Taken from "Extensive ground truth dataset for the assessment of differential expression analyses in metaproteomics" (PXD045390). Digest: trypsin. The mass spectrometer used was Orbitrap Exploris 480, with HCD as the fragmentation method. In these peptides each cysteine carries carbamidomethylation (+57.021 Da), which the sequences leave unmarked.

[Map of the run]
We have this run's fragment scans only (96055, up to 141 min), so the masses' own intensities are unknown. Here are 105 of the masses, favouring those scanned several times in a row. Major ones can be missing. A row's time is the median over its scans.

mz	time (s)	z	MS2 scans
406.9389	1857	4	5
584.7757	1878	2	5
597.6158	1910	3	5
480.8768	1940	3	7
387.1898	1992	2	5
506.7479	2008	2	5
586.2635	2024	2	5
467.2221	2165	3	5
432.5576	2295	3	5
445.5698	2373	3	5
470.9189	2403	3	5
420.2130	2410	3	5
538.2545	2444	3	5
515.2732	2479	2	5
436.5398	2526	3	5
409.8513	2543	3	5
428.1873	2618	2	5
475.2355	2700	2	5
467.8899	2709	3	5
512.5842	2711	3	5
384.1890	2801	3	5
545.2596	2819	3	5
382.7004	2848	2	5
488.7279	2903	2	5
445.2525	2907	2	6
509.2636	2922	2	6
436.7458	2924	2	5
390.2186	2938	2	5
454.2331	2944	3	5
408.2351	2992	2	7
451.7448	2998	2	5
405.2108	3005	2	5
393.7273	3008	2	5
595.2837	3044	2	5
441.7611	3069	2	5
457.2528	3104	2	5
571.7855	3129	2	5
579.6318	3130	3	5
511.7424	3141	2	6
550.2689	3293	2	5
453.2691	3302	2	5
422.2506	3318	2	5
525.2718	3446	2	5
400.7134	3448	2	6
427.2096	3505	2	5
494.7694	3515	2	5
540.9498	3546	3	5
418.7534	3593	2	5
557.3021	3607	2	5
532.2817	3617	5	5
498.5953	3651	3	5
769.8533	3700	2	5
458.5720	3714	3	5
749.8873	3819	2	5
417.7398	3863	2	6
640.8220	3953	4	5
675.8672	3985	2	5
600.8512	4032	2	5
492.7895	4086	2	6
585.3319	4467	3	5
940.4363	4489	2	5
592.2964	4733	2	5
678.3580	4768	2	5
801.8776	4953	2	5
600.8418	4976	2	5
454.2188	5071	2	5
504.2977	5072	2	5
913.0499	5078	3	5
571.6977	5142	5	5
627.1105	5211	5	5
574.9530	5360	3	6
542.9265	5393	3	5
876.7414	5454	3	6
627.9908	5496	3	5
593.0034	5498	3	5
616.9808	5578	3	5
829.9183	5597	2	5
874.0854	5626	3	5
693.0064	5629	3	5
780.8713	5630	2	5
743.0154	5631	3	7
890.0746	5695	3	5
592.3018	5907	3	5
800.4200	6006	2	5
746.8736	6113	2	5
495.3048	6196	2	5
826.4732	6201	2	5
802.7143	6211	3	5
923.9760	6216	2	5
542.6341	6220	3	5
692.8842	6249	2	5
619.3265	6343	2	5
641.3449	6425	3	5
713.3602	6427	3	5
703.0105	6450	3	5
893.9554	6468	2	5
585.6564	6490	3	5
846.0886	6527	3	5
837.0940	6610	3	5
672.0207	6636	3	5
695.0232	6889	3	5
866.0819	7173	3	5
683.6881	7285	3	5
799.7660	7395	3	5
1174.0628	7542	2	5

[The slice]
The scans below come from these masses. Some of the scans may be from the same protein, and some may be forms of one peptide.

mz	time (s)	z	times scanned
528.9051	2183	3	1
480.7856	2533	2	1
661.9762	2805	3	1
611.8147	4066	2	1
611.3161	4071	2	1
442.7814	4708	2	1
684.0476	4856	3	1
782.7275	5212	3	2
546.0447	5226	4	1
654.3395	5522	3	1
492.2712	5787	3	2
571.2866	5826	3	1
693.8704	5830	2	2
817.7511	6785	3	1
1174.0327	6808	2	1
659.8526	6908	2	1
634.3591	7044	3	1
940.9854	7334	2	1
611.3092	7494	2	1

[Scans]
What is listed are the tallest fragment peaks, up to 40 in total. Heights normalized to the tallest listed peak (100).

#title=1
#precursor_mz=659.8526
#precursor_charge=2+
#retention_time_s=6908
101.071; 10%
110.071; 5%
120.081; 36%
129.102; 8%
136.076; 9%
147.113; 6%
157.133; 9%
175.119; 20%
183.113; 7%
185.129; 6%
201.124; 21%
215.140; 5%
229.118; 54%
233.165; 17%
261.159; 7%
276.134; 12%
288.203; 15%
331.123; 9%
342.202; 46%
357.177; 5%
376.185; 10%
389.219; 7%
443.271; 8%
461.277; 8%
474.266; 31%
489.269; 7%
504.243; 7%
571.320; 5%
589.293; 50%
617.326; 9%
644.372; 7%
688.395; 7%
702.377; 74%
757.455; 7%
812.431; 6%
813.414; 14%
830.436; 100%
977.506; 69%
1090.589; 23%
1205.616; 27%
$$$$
Peptide matches:
1. IDLFQLDGEIR, firm, 99%
From: 5-hydroxyisourate hydrolase (RL3583, Q1MDA5, Rhizobium johnstonii)
Peak assignments: 101.071 [Q immonium]; 120.081 [F immonium]; 175.119 [y1]; 201.124 [a2]; 229.118 [b2]; 233.165 [int. LF-CO]; 261.159 [int. LF]; 276.134 [int. FQ]; 288.203 [y2]; 342.202 [b3]; 357.177 [int. QLD]; 376.185 [int. DLF]; 389.219 [int. LFQ]; 461.277 [a4]; 474.266 [y4]; 489.269 [b4]; 504.243 [int. DLFQ]; 589.293 [y5]; 617.326 [b5]; 702.377 [y6]; 812.431 [y7-H2O]; 813.414 [y7-NH3]; 830.436 [y7]; 977.506 [y8]; 1090.589 [y9]; 1205.616 [y10]

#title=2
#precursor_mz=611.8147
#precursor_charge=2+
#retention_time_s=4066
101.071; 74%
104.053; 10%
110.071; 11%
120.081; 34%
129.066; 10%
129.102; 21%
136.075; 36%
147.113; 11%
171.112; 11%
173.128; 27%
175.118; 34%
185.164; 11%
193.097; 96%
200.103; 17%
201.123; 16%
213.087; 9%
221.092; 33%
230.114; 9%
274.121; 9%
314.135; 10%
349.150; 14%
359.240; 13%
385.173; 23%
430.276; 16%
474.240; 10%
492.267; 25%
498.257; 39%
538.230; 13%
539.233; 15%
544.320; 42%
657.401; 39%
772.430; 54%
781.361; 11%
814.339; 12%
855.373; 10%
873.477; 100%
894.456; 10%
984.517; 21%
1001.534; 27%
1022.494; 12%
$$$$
Peptide matches:
1. GYQTDINAALR with an M+1 precursor, firm, 99%
From: BrnA antitoxin family protein (RL3251, Q1ME87, Rhizobium johnstonii)
Peak assignments: 101.071 [Q immonium]; 136.075 [Y immonium]; 175.118 [y1]; 193.097 [a2]; 221.092 [b2]; 230.114 [int. QT]; 349.150 [b3]; 359.240 [y3]; 430.276 [y4]; 492.267 [y9-H2O++]; 544.320 [y5]; 657.401 [y6]; 772.430 [y7]; 873.477 [y8]; 984.517 [y9-NH3]; 1001.534 [y9]

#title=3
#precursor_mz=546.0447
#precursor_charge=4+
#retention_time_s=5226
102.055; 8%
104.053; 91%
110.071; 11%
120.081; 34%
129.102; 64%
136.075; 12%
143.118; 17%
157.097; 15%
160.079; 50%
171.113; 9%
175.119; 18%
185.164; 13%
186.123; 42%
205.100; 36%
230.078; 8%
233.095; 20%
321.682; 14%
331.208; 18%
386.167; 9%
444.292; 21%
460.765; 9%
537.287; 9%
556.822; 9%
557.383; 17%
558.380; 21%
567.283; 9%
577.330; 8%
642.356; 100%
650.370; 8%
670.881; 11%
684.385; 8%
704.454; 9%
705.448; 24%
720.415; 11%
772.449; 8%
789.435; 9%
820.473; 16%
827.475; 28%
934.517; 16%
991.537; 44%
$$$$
Peptide matches:
1. MTGLTTHVLDTALGKPAEGLR, good, 90%
From: 5-hydroxyisourate hydrolase (RL3583, Q1MDA5, Rhizobium johnstonii)
Peak assignments: 102.055 [E immonium]; 104.053 [M immonium]; 110.071 [H immonium]; 143.118 [int. GL-CO]; 171.113 [int. GL]; 175.119 [y1]; 186.123 [int. GK]; 205.100 [a2]; 233.095 [b2]; 321.682 [y6++]; 556.822 [y11++]; 642.356 [y6]; 650.370 [y19+++]; 670.881 [y13++]; 720.415 [y14++]; 827.475 [y8]

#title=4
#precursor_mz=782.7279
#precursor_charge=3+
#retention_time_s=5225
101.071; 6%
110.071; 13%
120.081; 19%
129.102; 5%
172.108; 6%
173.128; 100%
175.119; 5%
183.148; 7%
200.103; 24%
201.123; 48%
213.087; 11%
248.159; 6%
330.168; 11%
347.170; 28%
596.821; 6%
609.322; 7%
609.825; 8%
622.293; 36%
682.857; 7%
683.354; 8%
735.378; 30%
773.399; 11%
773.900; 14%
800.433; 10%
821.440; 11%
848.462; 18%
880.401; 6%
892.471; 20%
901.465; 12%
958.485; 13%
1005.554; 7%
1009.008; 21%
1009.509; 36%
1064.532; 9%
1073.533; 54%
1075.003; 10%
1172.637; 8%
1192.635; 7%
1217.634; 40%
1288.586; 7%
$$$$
Peptide matches:
1. TVETNSDGRVDGGPILIGENFR, firm, 99%
From: 5-hydroxyisourate hydrolase (RL3583, Q1MDA5, Rhizobium johnstonii)
Peak assignments: 120.081 [F immonium]; 173.128 [a2]; 175.119 [y1]; 201.123 [b2]; 330.168 [b3]; 622.293 [y5]; 735.378 [y6]; 800.433 [y15++]; 848.462 [y7]; 901.465 [y17++]; 958.485 [y18++]; 1009.008 [y19++]; 1009.509 [y19++ M+1]; 1064.532 [y20-H2O++]; 1073.533 [y20++]; 1172.637 [y11]; 1288.586 [b13]
Probable second peptide in the scan: QAFPDIASTVNTATK, 2+, precursor 782.41. Ions: 200.103 [b2]; 248.159 [y2]; 347.170 [b3]; 821.440 [y8]; 892.471 [y9]; 1005.554 [y10]; 1217.634 [y12]

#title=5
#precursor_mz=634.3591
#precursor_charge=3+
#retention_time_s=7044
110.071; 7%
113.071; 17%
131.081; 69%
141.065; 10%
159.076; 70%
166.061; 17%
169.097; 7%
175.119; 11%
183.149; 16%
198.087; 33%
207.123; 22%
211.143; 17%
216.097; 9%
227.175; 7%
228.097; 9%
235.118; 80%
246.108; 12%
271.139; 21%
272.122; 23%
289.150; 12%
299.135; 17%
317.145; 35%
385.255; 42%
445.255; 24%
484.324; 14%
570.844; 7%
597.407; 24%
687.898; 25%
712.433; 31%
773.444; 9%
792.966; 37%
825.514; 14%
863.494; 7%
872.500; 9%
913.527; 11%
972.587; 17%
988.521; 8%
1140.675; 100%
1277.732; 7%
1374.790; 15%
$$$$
Peptide matches:
1. ASGTPLPHPAFLDLVPIR, firm, 99%
From: 5-hydroxyisourate hydrolase (RL3583, Q1MDA5, Rhizobium johnstonii)
Peak assignments: 110.071 [H immonium]; 131.081 [a2]; 141.065 [b2-H2O]; 159.076 [b2]; 169.097 [int. PA]; 175.119 [y1]; 183.149 [int. PL-CO]; 198.087 [b3-H2O]; 207.123 [int. PH-CO]; 211.143 [int. PL]; 216.097 [b3]; 228.097 [int. SGT-H2O]; 235.118 [int. PH]; 246.108 [int. SGT]; 289.150 [a4]; 299.135 [b4-H2O]; 317.145 [b4]; 385.255 [y3]; 445.255 [int. PLPH]; 484.324 [y4]; 570.844 [y10++]; 597.407 [y5]; 687.898 [y12++]; 712.433 [y6]; 792.966 [y14++]; 825.514 [y7]; 863.494 [y16-NH3++]; 972.587 [y8]; 1140.675 [y10]; 1277.732 [y11]; 1374.790 [y12]

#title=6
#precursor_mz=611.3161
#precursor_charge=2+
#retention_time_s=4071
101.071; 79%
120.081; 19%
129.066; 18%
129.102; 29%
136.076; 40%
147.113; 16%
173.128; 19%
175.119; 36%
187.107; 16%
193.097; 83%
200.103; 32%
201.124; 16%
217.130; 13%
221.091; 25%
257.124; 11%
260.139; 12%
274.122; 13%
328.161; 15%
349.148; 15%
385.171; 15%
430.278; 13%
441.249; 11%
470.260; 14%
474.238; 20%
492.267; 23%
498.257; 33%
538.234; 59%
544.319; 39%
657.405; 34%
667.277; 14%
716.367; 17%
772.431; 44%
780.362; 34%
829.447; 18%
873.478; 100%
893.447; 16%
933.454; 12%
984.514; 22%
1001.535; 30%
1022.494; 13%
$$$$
Peptide matches:
1. GYQTDINAALR, firm, 99%
From: BrnA antitoxin family protein (RL3251, Q1ME87, Rhizobium johnstonii)
Peak assignments: 101.071 [Q immonium]; 136.076 [Y immonium]; 175.119 [y1]; 193.097 [a2]; 221.091 [b2]; 257.124 [int. NAA]; 349.148 [b3]; 430.278 [y4]; 492.267 [y9-H2O++]; 544.319 [y5]; 657.405 [y6]; 772.431 [y7]; 873.478 [y8]; 984.514 [y9-NH3]; 1001.535 [y9]

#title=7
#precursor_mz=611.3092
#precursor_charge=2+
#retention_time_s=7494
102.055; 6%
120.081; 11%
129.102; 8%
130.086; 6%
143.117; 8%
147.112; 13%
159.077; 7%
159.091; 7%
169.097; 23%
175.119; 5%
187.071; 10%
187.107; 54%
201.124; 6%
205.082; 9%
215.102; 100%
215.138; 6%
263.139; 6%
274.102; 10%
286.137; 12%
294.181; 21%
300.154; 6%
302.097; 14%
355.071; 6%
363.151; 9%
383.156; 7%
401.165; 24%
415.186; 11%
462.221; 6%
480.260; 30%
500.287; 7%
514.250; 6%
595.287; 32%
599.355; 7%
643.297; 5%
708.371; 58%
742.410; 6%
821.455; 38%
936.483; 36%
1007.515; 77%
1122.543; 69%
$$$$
Peptide matches:
1. VDADILDWFK, firm, 99%
From: BrnA antitoxin family protein (RL3251, Q1ME87, Rhizobium johnstonii)
Peak assignments: 120.081 [F immonium]; 129.102 [y1-H2O]; 130.086 [y1-NH3]; 147.112 [y1]; 159.077 [int. DA-CO]; 159.091 [W immonium]; 187.071 [int. DA]; 187.107 [a2]; 215.102 [b2]; 286.137 [b3]; 294.181 [y2]; 300.154 [int. ADI]; 302.097 [int. DAD]; 383.156 [b4-H2O]; 401.165 [b4]; 480.260 [y3]; 514.250 [b5]; 595.287 [y4]; 708.371 [y5]; 821.455 [y6]; 936.483 [y7]; 1007.515 [y8]; 1122.543 [y9]

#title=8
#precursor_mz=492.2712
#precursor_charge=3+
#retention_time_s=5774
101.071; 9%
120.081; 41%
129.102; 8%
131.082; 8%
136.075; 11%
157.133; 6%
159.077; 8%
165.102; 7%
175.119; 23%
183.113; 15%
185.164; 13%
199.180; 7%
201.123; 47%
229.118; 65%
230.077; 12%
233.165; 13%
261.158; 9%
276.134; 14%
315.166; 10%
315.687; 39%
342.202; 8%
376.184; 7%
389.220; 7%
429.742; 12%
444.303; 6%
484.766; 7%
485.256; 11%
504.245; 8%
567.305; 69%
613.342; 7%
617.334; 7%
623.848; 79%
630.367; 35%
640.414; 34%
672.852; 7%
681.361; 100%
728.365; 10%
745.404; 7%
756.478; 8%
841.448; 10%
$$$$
Compared with scan 1, the neutral mass is about 156.10 Da heavier. The peaks in common include that scan's b2, b3, b5 and y1. Shifted by that mass: that scan's y2 to 444.303 (y3 here), y4 to 630.367 (y5 here).
Peptide matches:
1. IDLFQLDGEIRR, firm, 99%
From: 5-hydroxyisourate hydrolase (RL3583, Q1MDA5, Rhizobium johnstonii)
Peak assignments: 101.071 [Q immonium]; 120.081 [F immonium]; 175.119 [y1]; 201.123 [a2]; 229.118 [b2]; 233.165 [int. LF-CO]; 261.158 [int. LF]; 276.134 [int. FQ]; 315.687 [y5++]; 342.202 [b3]; 376.184 [int. DLF]; 389.220 [int. LFQ]; 429.742 [y7++]; 444.303 [y3]; 484.766 [y8-H2O++]; 485.256 [y8-NH3++]; 504.245 [int. DLFQ]; 567.305 [y9++]; 613.342 [y5-NH3]; 617.334 [b5]; 623.848 [y10++]; 630.367 [y5]; 672.852 [y11-NH3++]; 681.361 [y11++]; 728.365 [y6-NH3]; 841.448 [y7-NH3]

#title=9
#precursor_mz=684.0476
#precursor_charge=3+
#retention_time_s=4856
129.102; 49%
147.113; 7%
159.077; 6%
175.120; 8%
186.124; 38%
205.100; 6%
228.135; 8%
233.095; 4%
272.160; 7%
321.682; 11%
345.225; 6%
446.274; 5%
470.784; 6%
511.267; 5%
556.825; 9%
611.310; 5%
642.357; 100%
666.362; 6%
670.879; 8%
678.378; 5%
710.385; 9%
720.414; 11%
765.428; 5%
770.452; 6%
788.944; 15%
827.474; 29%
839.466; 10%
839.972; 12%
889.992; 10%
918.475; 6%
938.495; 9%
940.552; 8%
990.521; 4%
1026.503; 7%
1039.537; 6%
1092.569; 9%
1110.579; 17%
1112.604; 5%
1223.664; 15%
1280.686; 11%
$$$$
Relative to scan 3, this peptide measures about 131.03 Da lighter. The peaks in common include scan 3's y1, y6, y6++, y8, y11++, y13++ and y14++.
Peptide matches:
1. TGLTTHVLDTALGKPAEGLR, firm, 99%
From: 5-hydroxyisourate hydrolase (RL3583, Q1MDA5, Rhizobium johnstonii)
Peak assignments: 159.077 [b2]; 175.120 [y1]; 186.124 [int. GK]; 272.160 [b3]; 321.682 [y6++]; 345.225 [y3]; 470.784 [y9++]; 511.267 [b10-H2O++]; 556.825 [y11++]; 611.310 [b6]; 642.357 [y6]; 670.879 [y13++]; 678.378 [precursor-NH3+++]; 710.385 [b7]; 720.414 [y14++]; 770.452 [y7]; 788.944 [b16++]; 827.474 [y8]; 839.466 [y16++]; 839.972 [y16++ M+1]; 889.992 [y17++]; 938.495 [b9]; 940.552 [y9]; 1039.537 [b10]; 1092.569 [b11-H2O]; 1110.579 [b11]; 1223.664 [b12]; 1280.686 [b13]

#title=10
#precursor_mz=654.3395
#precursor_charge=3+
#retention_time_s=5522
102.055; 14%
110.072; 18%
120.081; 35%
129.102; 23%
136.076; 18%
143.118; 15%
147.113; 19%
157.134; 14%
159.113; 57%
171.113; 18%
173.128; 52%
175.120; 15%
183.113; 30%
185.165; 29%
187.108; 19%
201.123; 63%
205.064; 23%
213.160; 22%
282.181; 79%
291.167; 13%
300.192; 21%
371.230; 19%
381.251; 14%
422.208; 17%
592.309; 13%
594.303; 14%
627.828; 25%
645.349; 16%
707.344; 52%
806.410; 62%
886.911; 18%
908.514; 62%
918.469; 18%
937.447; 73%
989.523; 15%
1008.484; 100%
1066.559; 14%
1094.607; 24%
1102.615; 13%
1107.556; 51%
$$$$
Peptide matches: none found
Some peaks fit a peptide that may have been co-isolated: VTVAMVDAVMSGK, 2+, precursor 654.34. Ions: 147.113 [y1]; 201.123 [b2]; 291.167 [y3]; 300.192 [b3]; 371.230 [b4]; 422.208 [y4]; 592.309 [y6]; 707.344 [y7]; 806.410 [y8]; 937.447 [y9]; 1008.484 [y10]; 1107.556 [y11]

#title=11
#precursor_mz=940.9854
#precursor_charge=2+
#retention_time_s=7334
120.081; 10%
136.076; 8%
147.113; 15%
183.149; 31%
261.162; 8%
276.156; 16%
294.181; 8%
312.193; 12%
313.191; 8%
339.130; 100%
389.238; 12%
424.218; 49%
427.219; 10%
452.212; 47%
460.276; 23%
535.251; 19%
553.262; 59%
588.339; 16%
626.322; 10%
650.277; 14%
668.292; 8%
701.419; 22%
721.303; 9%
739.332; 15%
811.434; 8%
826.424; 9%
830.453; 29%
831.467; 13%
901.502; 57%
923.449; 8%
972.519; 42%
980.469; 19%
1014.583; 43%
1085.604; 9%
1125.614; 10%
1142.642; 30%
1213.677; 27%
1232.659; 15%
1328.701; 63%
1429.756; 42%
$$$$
Peptide matches:
1. SN(-17.03)GPLTDAQLAELQALEK, fair, 70%
From: BrnA antitoxin family protein (RL3251, Q1ME87, Rhizobium johnstonii), if the peptide is right
Peak assignments: 147.113 [y1]; 276.156 [y2]; 294.181 [int. PLT-H2O]; 312.193 [int. PLT]; 339.130 [b4]; 389.238 [y3]; 424.218 [a5]; 427.219 [int. PLTD]; 452.212 [b5]; 460.276 [y4]; 535.251 [b6-H2O]; 553.262 [b6]; 588.339 [y5]; 650.277 [b7-H2O]; 668.292 [b7]; 701.419 [y6]; 739.332 [b8]; 811.434 [y15-H2O++]; 830.453 [y7]; 901.502 [y8]; 980.469 [b10]; 1014.583 [y9]; 1125.614 [y10-NH3]; 1142.642 [y10]; 1213.677 [y11]; 1328.701 [y12]; 1429.756 [y13]

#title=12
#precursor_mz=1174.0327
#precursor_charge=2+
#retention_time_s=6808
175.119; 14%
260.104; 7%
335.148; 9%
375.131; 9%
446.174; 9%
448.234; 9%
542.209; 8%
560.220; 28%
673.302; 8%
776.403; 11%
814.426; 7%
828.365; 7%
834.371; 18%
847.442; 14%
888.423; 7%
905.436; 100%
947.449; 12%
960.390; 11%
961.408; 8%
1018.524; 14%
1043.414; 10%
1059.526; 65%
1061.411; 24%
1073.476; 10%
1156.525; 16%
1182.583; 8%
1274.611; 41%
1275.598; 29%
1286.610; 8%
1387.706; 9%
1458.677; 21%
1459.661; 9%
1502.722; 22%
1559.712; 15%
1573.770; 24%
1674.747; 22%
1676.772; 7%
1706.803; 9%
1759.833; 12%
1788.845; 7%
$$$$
Peptide matches:
1. LSDEDIDTGDIPEITDEQWR, good, 90%
From: BrnA antitoxin family protein (RL3251, Q1ME87, Rhizobium johnstonii)
Peak assignments: 175.119 [y1]; 542.209 [b5-H2O]; 560.220 [b5]; 673.302 [b6]; 834.371 [y6]; 947.449 [y7]; 1043.414 [b10-H2O]; 1061.411 [b10]; 1156.525 [y9-NH3]; 1286.610 [y10]; 1458.677 [y12]; 1559.712 [y13]; 1674.747 [y14]

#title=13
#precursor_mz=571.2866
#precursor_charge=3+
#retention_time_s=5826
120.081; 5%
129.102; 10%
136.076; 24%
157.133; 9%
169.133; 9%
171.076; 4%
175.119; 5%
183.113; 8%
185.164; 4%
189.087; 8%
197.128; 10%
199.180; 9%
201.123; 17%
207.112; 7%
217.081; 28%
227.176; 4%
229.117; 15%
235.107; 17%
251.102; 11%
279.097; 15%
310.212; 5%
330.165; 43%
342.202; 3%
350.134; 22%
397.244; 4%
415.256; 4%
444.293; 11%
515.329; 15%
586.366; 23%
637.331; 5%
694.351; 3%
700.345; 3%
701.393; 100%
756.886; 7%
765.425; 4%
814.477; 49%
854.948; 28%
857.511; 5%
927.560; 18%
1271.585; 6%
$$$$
Peptide matches:
1. AGTYELVFHAGDYLR, tentative, 60%
From: 5-hydroxyisourate hydrolase (RL3583, Q1MDA5, Rhizobium johnstonii), if the peptide is right
Peak assignments: 120.081 [F immonium]; 136.076 [Y immonium]; 175.119 [y1]; 694.351 [y6]

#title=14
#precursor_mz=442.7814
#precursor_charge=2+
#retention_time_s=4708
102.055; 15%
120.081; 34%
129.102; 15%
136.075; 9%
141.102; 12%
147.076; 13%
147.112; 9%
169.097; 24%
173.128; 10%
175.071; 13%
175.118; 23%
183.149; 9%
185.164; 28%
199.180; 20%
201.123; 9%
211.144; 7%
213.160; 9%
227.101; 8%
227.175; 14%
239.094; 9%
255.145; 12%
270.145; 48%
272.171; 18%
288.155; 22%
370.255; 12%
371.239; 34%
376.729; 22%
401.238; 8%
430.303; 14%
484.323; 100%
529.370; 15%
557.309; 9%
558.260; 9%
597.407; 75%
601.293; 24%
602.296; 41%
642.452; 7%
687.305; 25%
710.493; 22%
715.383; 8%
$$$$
Peptide matches:
1. SSLLLVPR, firm, 99%
From: Uncharacterized protein (RL2130, Q1MHE1, Rhizobium johnstonii)
Peak assignments: 147.076 [a2]; 173.128 [int. SL-CO]; 175.071 [b2]; 175.118 [y1]; 185.164 [int. LV-CO]; 199.180 [int. LL-CO]; 201.123 [int. SL]; 213.160 [int. LV]; 227.175 [int. LL]; 255.145 [y2-NH3]; 270.145 [b3-H2O]; 272.171 [y2]; 288.155 [b3]; 371.239 [y3]; 401.238 [b4]; 484.323 [y4]; 597.407 [y5]; 710.493 [y6]
Probable second peptide in the scan: TRDGGAEIVGLLK, 3+, precursor 443.59. Ions: 147.112 [y1]; 430.303 [y4]; 529.370 [y5]; 558.260 [b6]; 642.452 [y6]; 687.305 [b7]

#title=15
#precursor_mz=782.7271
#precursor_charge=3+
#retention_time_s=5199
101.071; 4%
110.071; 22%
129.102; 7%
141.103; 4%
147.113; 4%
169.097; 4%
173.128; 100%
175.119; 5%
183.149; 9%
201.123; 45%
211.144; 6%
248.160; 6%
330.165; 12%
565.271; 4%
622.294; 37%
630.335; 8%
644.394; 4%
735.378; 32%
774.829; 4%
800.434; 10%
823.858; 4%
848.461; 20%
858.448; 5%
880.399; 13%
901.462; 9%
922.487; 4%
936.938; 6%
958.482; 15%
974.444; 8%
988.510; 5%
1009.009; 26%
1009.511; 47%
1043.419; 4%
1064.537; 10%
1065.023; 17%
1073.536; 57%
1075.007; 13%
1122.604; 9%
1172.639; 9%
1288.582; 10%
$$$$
Same precursor as scan 4 and at about the same time. Recurring here: that scan's y6, y7, y11, y15++, y17++, y18++, y19++ and y20++.
Peptide matches:
1. TVETNSDGRVDGGPILIGENFR, firm, 99%
From: 5-hydroxyisourate hydrolase (RL3583, Q1MDA5, Rhizobium johnstonii)
Peak assignments: 173.128 [a2]; 175.119 [y1]; 183.149 [int. PI-CO]; 201.123 [b2]; 211.144 [int. PI]; 330.165 [b3]; 565.271 [y4]; 622.294 [y5]; 735.378 [y6]; 800.434 [y15++]; 848.461 [y7]; 901.462 [y17++]; 958.482 [y18++]; 1009.009 [y19++]; 1009.511 [y19++ M+1]; 1065.023 [y20-NH3++]; 1073.536 [y20++]; 1172.639 [y11]; 1288.582 [b13]

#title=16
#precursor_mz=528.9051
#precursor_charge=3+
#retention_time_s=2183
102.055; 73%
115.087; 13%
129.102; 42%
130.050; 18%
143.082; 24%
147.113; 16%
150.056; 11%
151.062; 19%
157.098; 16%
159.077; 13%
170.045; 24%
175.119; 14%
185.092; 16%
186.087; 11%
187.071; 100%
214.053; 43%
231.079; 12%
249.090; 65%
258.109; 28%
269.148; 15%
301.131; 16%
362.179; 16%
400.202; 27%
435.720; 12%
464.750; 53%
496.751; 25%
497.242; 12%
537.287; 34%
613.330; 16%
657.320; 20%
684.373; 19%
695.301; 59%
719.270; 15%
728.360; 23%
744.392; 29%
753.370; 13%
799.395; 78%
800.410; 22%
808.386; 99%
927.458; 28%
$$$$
Peptide matches: none found

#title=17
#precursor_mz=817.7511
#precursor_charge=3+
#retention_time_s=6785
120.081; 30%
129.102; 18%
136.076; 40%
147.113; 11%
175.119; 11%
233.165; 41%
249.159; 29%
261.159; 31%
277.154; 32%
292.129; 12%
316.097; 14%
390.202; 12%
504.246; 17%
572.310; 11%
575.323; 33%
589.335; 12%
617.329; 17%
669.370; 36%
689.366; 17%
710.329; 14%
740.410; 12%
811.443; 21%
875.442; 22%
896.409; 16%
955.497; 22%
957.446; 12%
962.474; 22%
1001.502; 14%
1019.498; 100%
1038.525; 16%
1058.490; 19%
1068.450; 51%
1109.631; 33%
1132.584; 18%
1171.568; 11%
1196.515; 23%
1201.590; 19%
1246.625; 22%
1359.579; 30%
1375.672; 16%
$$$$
Peptide matches:
1. FPETEFYNWKPGELTAVPVAR, tentative, 60%
2. SVIDDLSAVSTAWLEHHNAKEK with an M+1 precursor, speculative, 5%
Another sequence also explains some of the peaks.
From: Uncharacterized protein (RL2130, Q1MHE1, Rhizobium johnstonii), if the peptide is right
Peak assignments, assuming the first: 120.081 [F immonium]; 136.076 [Y immonium]; 175.119 [y1]; 1109.631 [y11]; 1196.515 [b9-H2O]
Probable second peptide in the scan: FLENLGSWNPM(+15.99)LAK, 2+, precursor 818.41. Ions: 147.113 [y1]; 261.159 [b2]; 390.202 [b3]; 504.246 [b4]; 575.323 [y5]; 617.329 [b5]; 689.366 [y6]; 875.442 [y7]; 962.474 [y8]; 1019.498 [y9]; 1132.584 [y10]; 1246.625 [y11]; 1375.672 [y12]

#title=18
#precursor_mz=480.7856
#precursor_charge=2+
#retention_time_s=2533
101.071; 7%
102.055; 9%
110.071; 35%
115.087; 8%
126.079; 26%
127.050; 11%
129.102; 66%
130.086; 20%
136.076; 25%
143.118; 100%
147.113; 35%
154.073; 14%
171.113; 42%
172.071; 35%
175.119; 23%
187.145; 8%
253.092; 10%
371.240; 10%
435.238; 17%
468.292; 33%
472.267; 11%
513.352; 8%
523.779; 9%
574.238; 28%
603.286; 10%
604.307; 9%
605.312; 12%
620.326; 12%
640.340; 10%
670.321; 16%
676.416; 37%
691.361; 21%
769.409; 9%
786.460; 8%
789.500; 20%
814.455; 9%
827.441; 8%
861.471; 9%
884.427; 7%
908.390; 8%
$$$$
Peptide matches:
1. GNLYRPLK, firm, 99%
From: BrnA antitoxin family protein (RL3251, Q1ME87, Rhizobium johnstonii)
Peak assignments: 129.102 [y1-H2O]; 130.086 [y1-NH3]; 136.076 [Y immonium]; 147.113 [y1]; 172.071 [b2]; 472.267 [precursor-NH3++]; 513.352 [y4]; 676.416 [y5]; 786.460 [a7]; 789.500 [y6]; 814.455 [b7]

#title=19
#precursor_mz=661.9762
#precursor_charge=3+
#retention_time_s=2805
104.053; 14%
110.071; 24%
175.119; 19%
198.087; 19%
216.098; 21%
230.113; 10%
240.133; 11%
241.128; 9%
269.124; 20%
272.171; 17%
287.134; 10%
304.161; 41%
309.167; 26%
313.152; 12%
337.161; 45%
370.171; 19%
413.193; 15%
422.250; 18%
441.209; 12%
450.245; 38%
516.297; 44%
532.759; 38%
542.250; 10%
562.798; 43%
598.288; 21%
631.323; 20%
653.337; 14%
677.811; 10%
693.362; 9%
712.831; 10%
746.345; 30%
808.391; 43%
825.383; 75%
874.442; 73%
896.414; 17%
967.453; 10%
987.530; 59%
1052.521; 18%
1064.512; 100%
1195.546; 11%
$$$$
Peptide matches:
1. AGSATATAGTMPAAPAHTDER, firm, 99%
From: Transmembrane transporter (RL4179, Q1MBL5, Rhizobium johnstonii)
Peak assignments: 104.053 [M immonium]; 110.071 [H immonium]; 175.119 [y1]; 198.087 [b3-H2O]; 216.098 [b3]; 230.113 [int. TAG]; 240.133 [int. PAA]; 269.124 [b4-H2O]; 287.134 [b4]; 304.161 [y2]; 370.171 [b5-H2O]; 413.193 [y7++]; 441.209 [b6-H2O]; 532.759 [y10++]; 542.250 [b7-H2O]; 712.831 [y14++]; 825.383 [y7]; 896.414 [y8]; 967.453 [y9]; 1064.512 [y10]; 1195.546 [y11]
Probable second peptide in the scan: GAAHLKDDIMPR, 2+, precursor 662.35. Ions: 272.171 [y2]; 337.161 [b4]; 450.245 [b5]; 516.297 [y4]; 631.323 [y5]; 693.362 [b7]; 746.345 [y6]; 808.391 [b8]; 874.442 [y7]; 987.530 [y8]; 1052.521 [b10]

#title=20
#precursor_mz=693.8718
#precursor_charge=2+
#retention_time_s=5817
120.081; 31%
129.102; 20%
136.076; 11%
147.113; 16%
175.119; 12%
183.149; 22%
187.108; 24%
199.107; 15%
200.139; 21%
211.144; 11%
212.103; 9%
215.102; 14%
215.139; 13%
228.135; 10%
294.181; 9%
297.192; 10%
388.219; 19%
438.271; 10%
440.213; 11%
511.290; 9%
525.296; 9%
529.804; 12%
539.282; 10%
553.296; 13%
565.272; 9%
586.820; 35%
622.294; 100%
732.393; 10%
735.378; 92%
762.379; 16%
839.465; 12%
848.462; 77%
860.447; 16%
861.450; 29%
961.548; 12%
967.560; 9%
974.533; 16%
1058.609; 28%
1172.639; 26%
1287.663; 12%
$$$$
Against scan 15, the neutral mass is about 959.43 Da lighter. The peaks in common include scan 15's y1, y4, y5, y6, y7 and y11.
Peptide matches:
1. VDGGPILIGENFR, firm, 99%
From: 5-hydroxyisourate hydrolase (RL3583, Q1MDA5, Rhizobium johnstonii)
Peak assignments: 120.081 [F immonium]; 175.119 [y1]; 183.149 [int. PI-CO]; 187.108 [a2]; 211.144 [int. PI]; 212.103 [int. GGP]; 215.102 [b2]; 511.290 [a6]; 529.804 [y9++]; 539.282 [b6]; 565.272 [y4]; 586.820 [y11++]; 622.294 [y5]; 735.378 [y6]; 848.462 [y7]; 961.548 [y8]; 1058.609 [y9]; 1172.639 [y11]; 1287.663 [y12]
Probable second peptide in the scan: DVPTIVNLM(+15.99)PSGK, 2+, precursor 693.87. Ions: 147.113 [y1]; 388.219 [y4]; 762.379 [y7]; 861.450 [y8]; 974.533 [y9]

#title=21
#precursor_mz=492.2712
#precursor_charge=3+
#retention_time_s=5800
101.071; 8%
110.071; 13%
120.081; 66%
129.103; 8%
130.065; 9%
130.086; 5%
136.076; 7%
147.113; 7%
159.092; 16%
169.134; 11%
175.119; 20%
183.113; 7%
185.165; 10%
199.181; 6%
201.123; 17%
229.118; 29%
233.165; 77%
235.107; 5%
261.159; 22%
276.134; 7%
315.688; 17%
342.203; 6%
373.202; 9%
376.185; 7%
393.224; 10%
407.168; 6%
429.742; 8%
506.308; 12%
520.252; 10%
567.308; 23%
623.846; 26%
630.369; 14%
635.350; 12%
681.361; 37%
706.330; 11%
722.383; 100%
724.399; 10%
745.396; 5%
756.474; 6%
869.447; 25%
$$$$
Same precursor as scan 8 and at about the same time. The peaks in common include that scan's b3, y1, y5, y5++, y7++, y9++, y10++ and y11++.
Peptide matches:
1. IDLFQLDGEIRR, firm, 99%
From: 5-hydroxyisourate hydrolase (RL3583, Q1MDA5, Rhizobium johnstonii)
Peak assignments: 101.071 [Q immonium]; 120.081 [F immonium]; 175.119 [y1]; 201.123 [a2]; 229.118 [b2]; 315.688 [y5++]; 342.203 [b3]; 373.202 [y6++]; 376.185 [int. DLF]; 429.742 [y7++]; 567.308 [y9++]; 623.846 [y10++]; 630.369 [y5]; 681.361 [y11++]; 745.396 [y6]

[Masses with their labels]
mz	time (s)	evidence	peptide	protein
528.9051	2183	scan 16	not assigned	-
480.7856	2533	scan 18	GNLYRPLK	BrnA antitoxin family protein (Q1ME87)
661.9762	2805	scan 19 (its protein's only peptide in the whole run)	AGSATATAGTMPAAPAHTDER	Transmembrane transporter (Q1MBL5) (rests on one peptide)
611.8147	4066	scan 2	GYQTDINAALR with an M+1 precursor	BrnA antitoxin family protein (Q1ME87)
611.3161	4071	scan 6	GYQTDINAALR	BrnA antitoxin family protein (Q1ME87)
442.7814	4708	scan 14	SSLLLVPR	Uncharacterized protein (Q1MHE1)
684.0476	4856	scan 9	TGLTTHVLDTALGKPAEGLR	5-hydroxyisourate hydrolase (Q1MDA5)
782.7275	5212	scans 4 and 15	TVETNSDGRVDGGPILIGENFR	5-hydroxyisourate hydrolase (Q1MDA5)
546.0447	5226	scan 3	MTGLTTHVLDTALGKPAEGLR	5-hydroxyisourate hydrolase (Q1MDA5)
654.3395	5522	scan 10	not assigned	-
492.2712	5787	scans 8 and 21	IDLFQLDGEIRR	5-hydroxyisourate hydrolase (Q1MDA5)
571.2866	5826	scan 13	AGTYELVFHAGDYLR (uncertain)	5-hydroxyisourate hydrolase (Q1MDA5), if the peptide is right
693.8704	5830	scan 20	VDGGPILIGENFR	5-hydroxyisourate hydrolase (Q1MDA5)
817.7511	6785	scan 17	FPETEFYNWKPGELTAVPVAR (uncertain)	Uncharacterized protein (Q1MHE1), if the peptide is right
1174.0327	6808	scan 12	LSDEDIDTGDIPEITDEQWR	BrnA antitoxin family protein (Q1ME87)
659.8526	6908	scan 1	IDLFQLDGEIR	5-hydroxyisourate hydrolase (Q1MDA5)
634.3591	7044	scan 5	ASGTPLPHPAFLDLVPIR	5-hydroxyisourate hydrolase (Q1MDA5)
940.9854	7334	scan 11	SN(-17.03)GPLTDAQLAELQALEK (uncertain)	BrnA antitoxin family protein (Q1ME87), if the peptide is right
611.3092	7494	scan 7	VDADILDWFK	BrnA antitoxin family protein (Q1ME87)

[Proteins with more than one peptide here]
- Scans 1, 3, 4, 5, 8, 9, 15, 20 and 21: 7 peptides of 5-hydroxyisourate hydrolase (RL3583, Q1MDA5, Rhizobium johnstonii). These scans cover residues 1-33, 37-58 and 74-91 of its 118 residues. Scan 13 may belong here too.
- Scans 2, 6, 7, 12 and 18: 4 peptides of BrnA antitoxin family protein (RL3251, Q1ME87, Rhizobium johnstonii). These scans cover residues 20-39, 44-51, 58-67 and 74-84 of its 95 residues. Scan 11 may belong here too.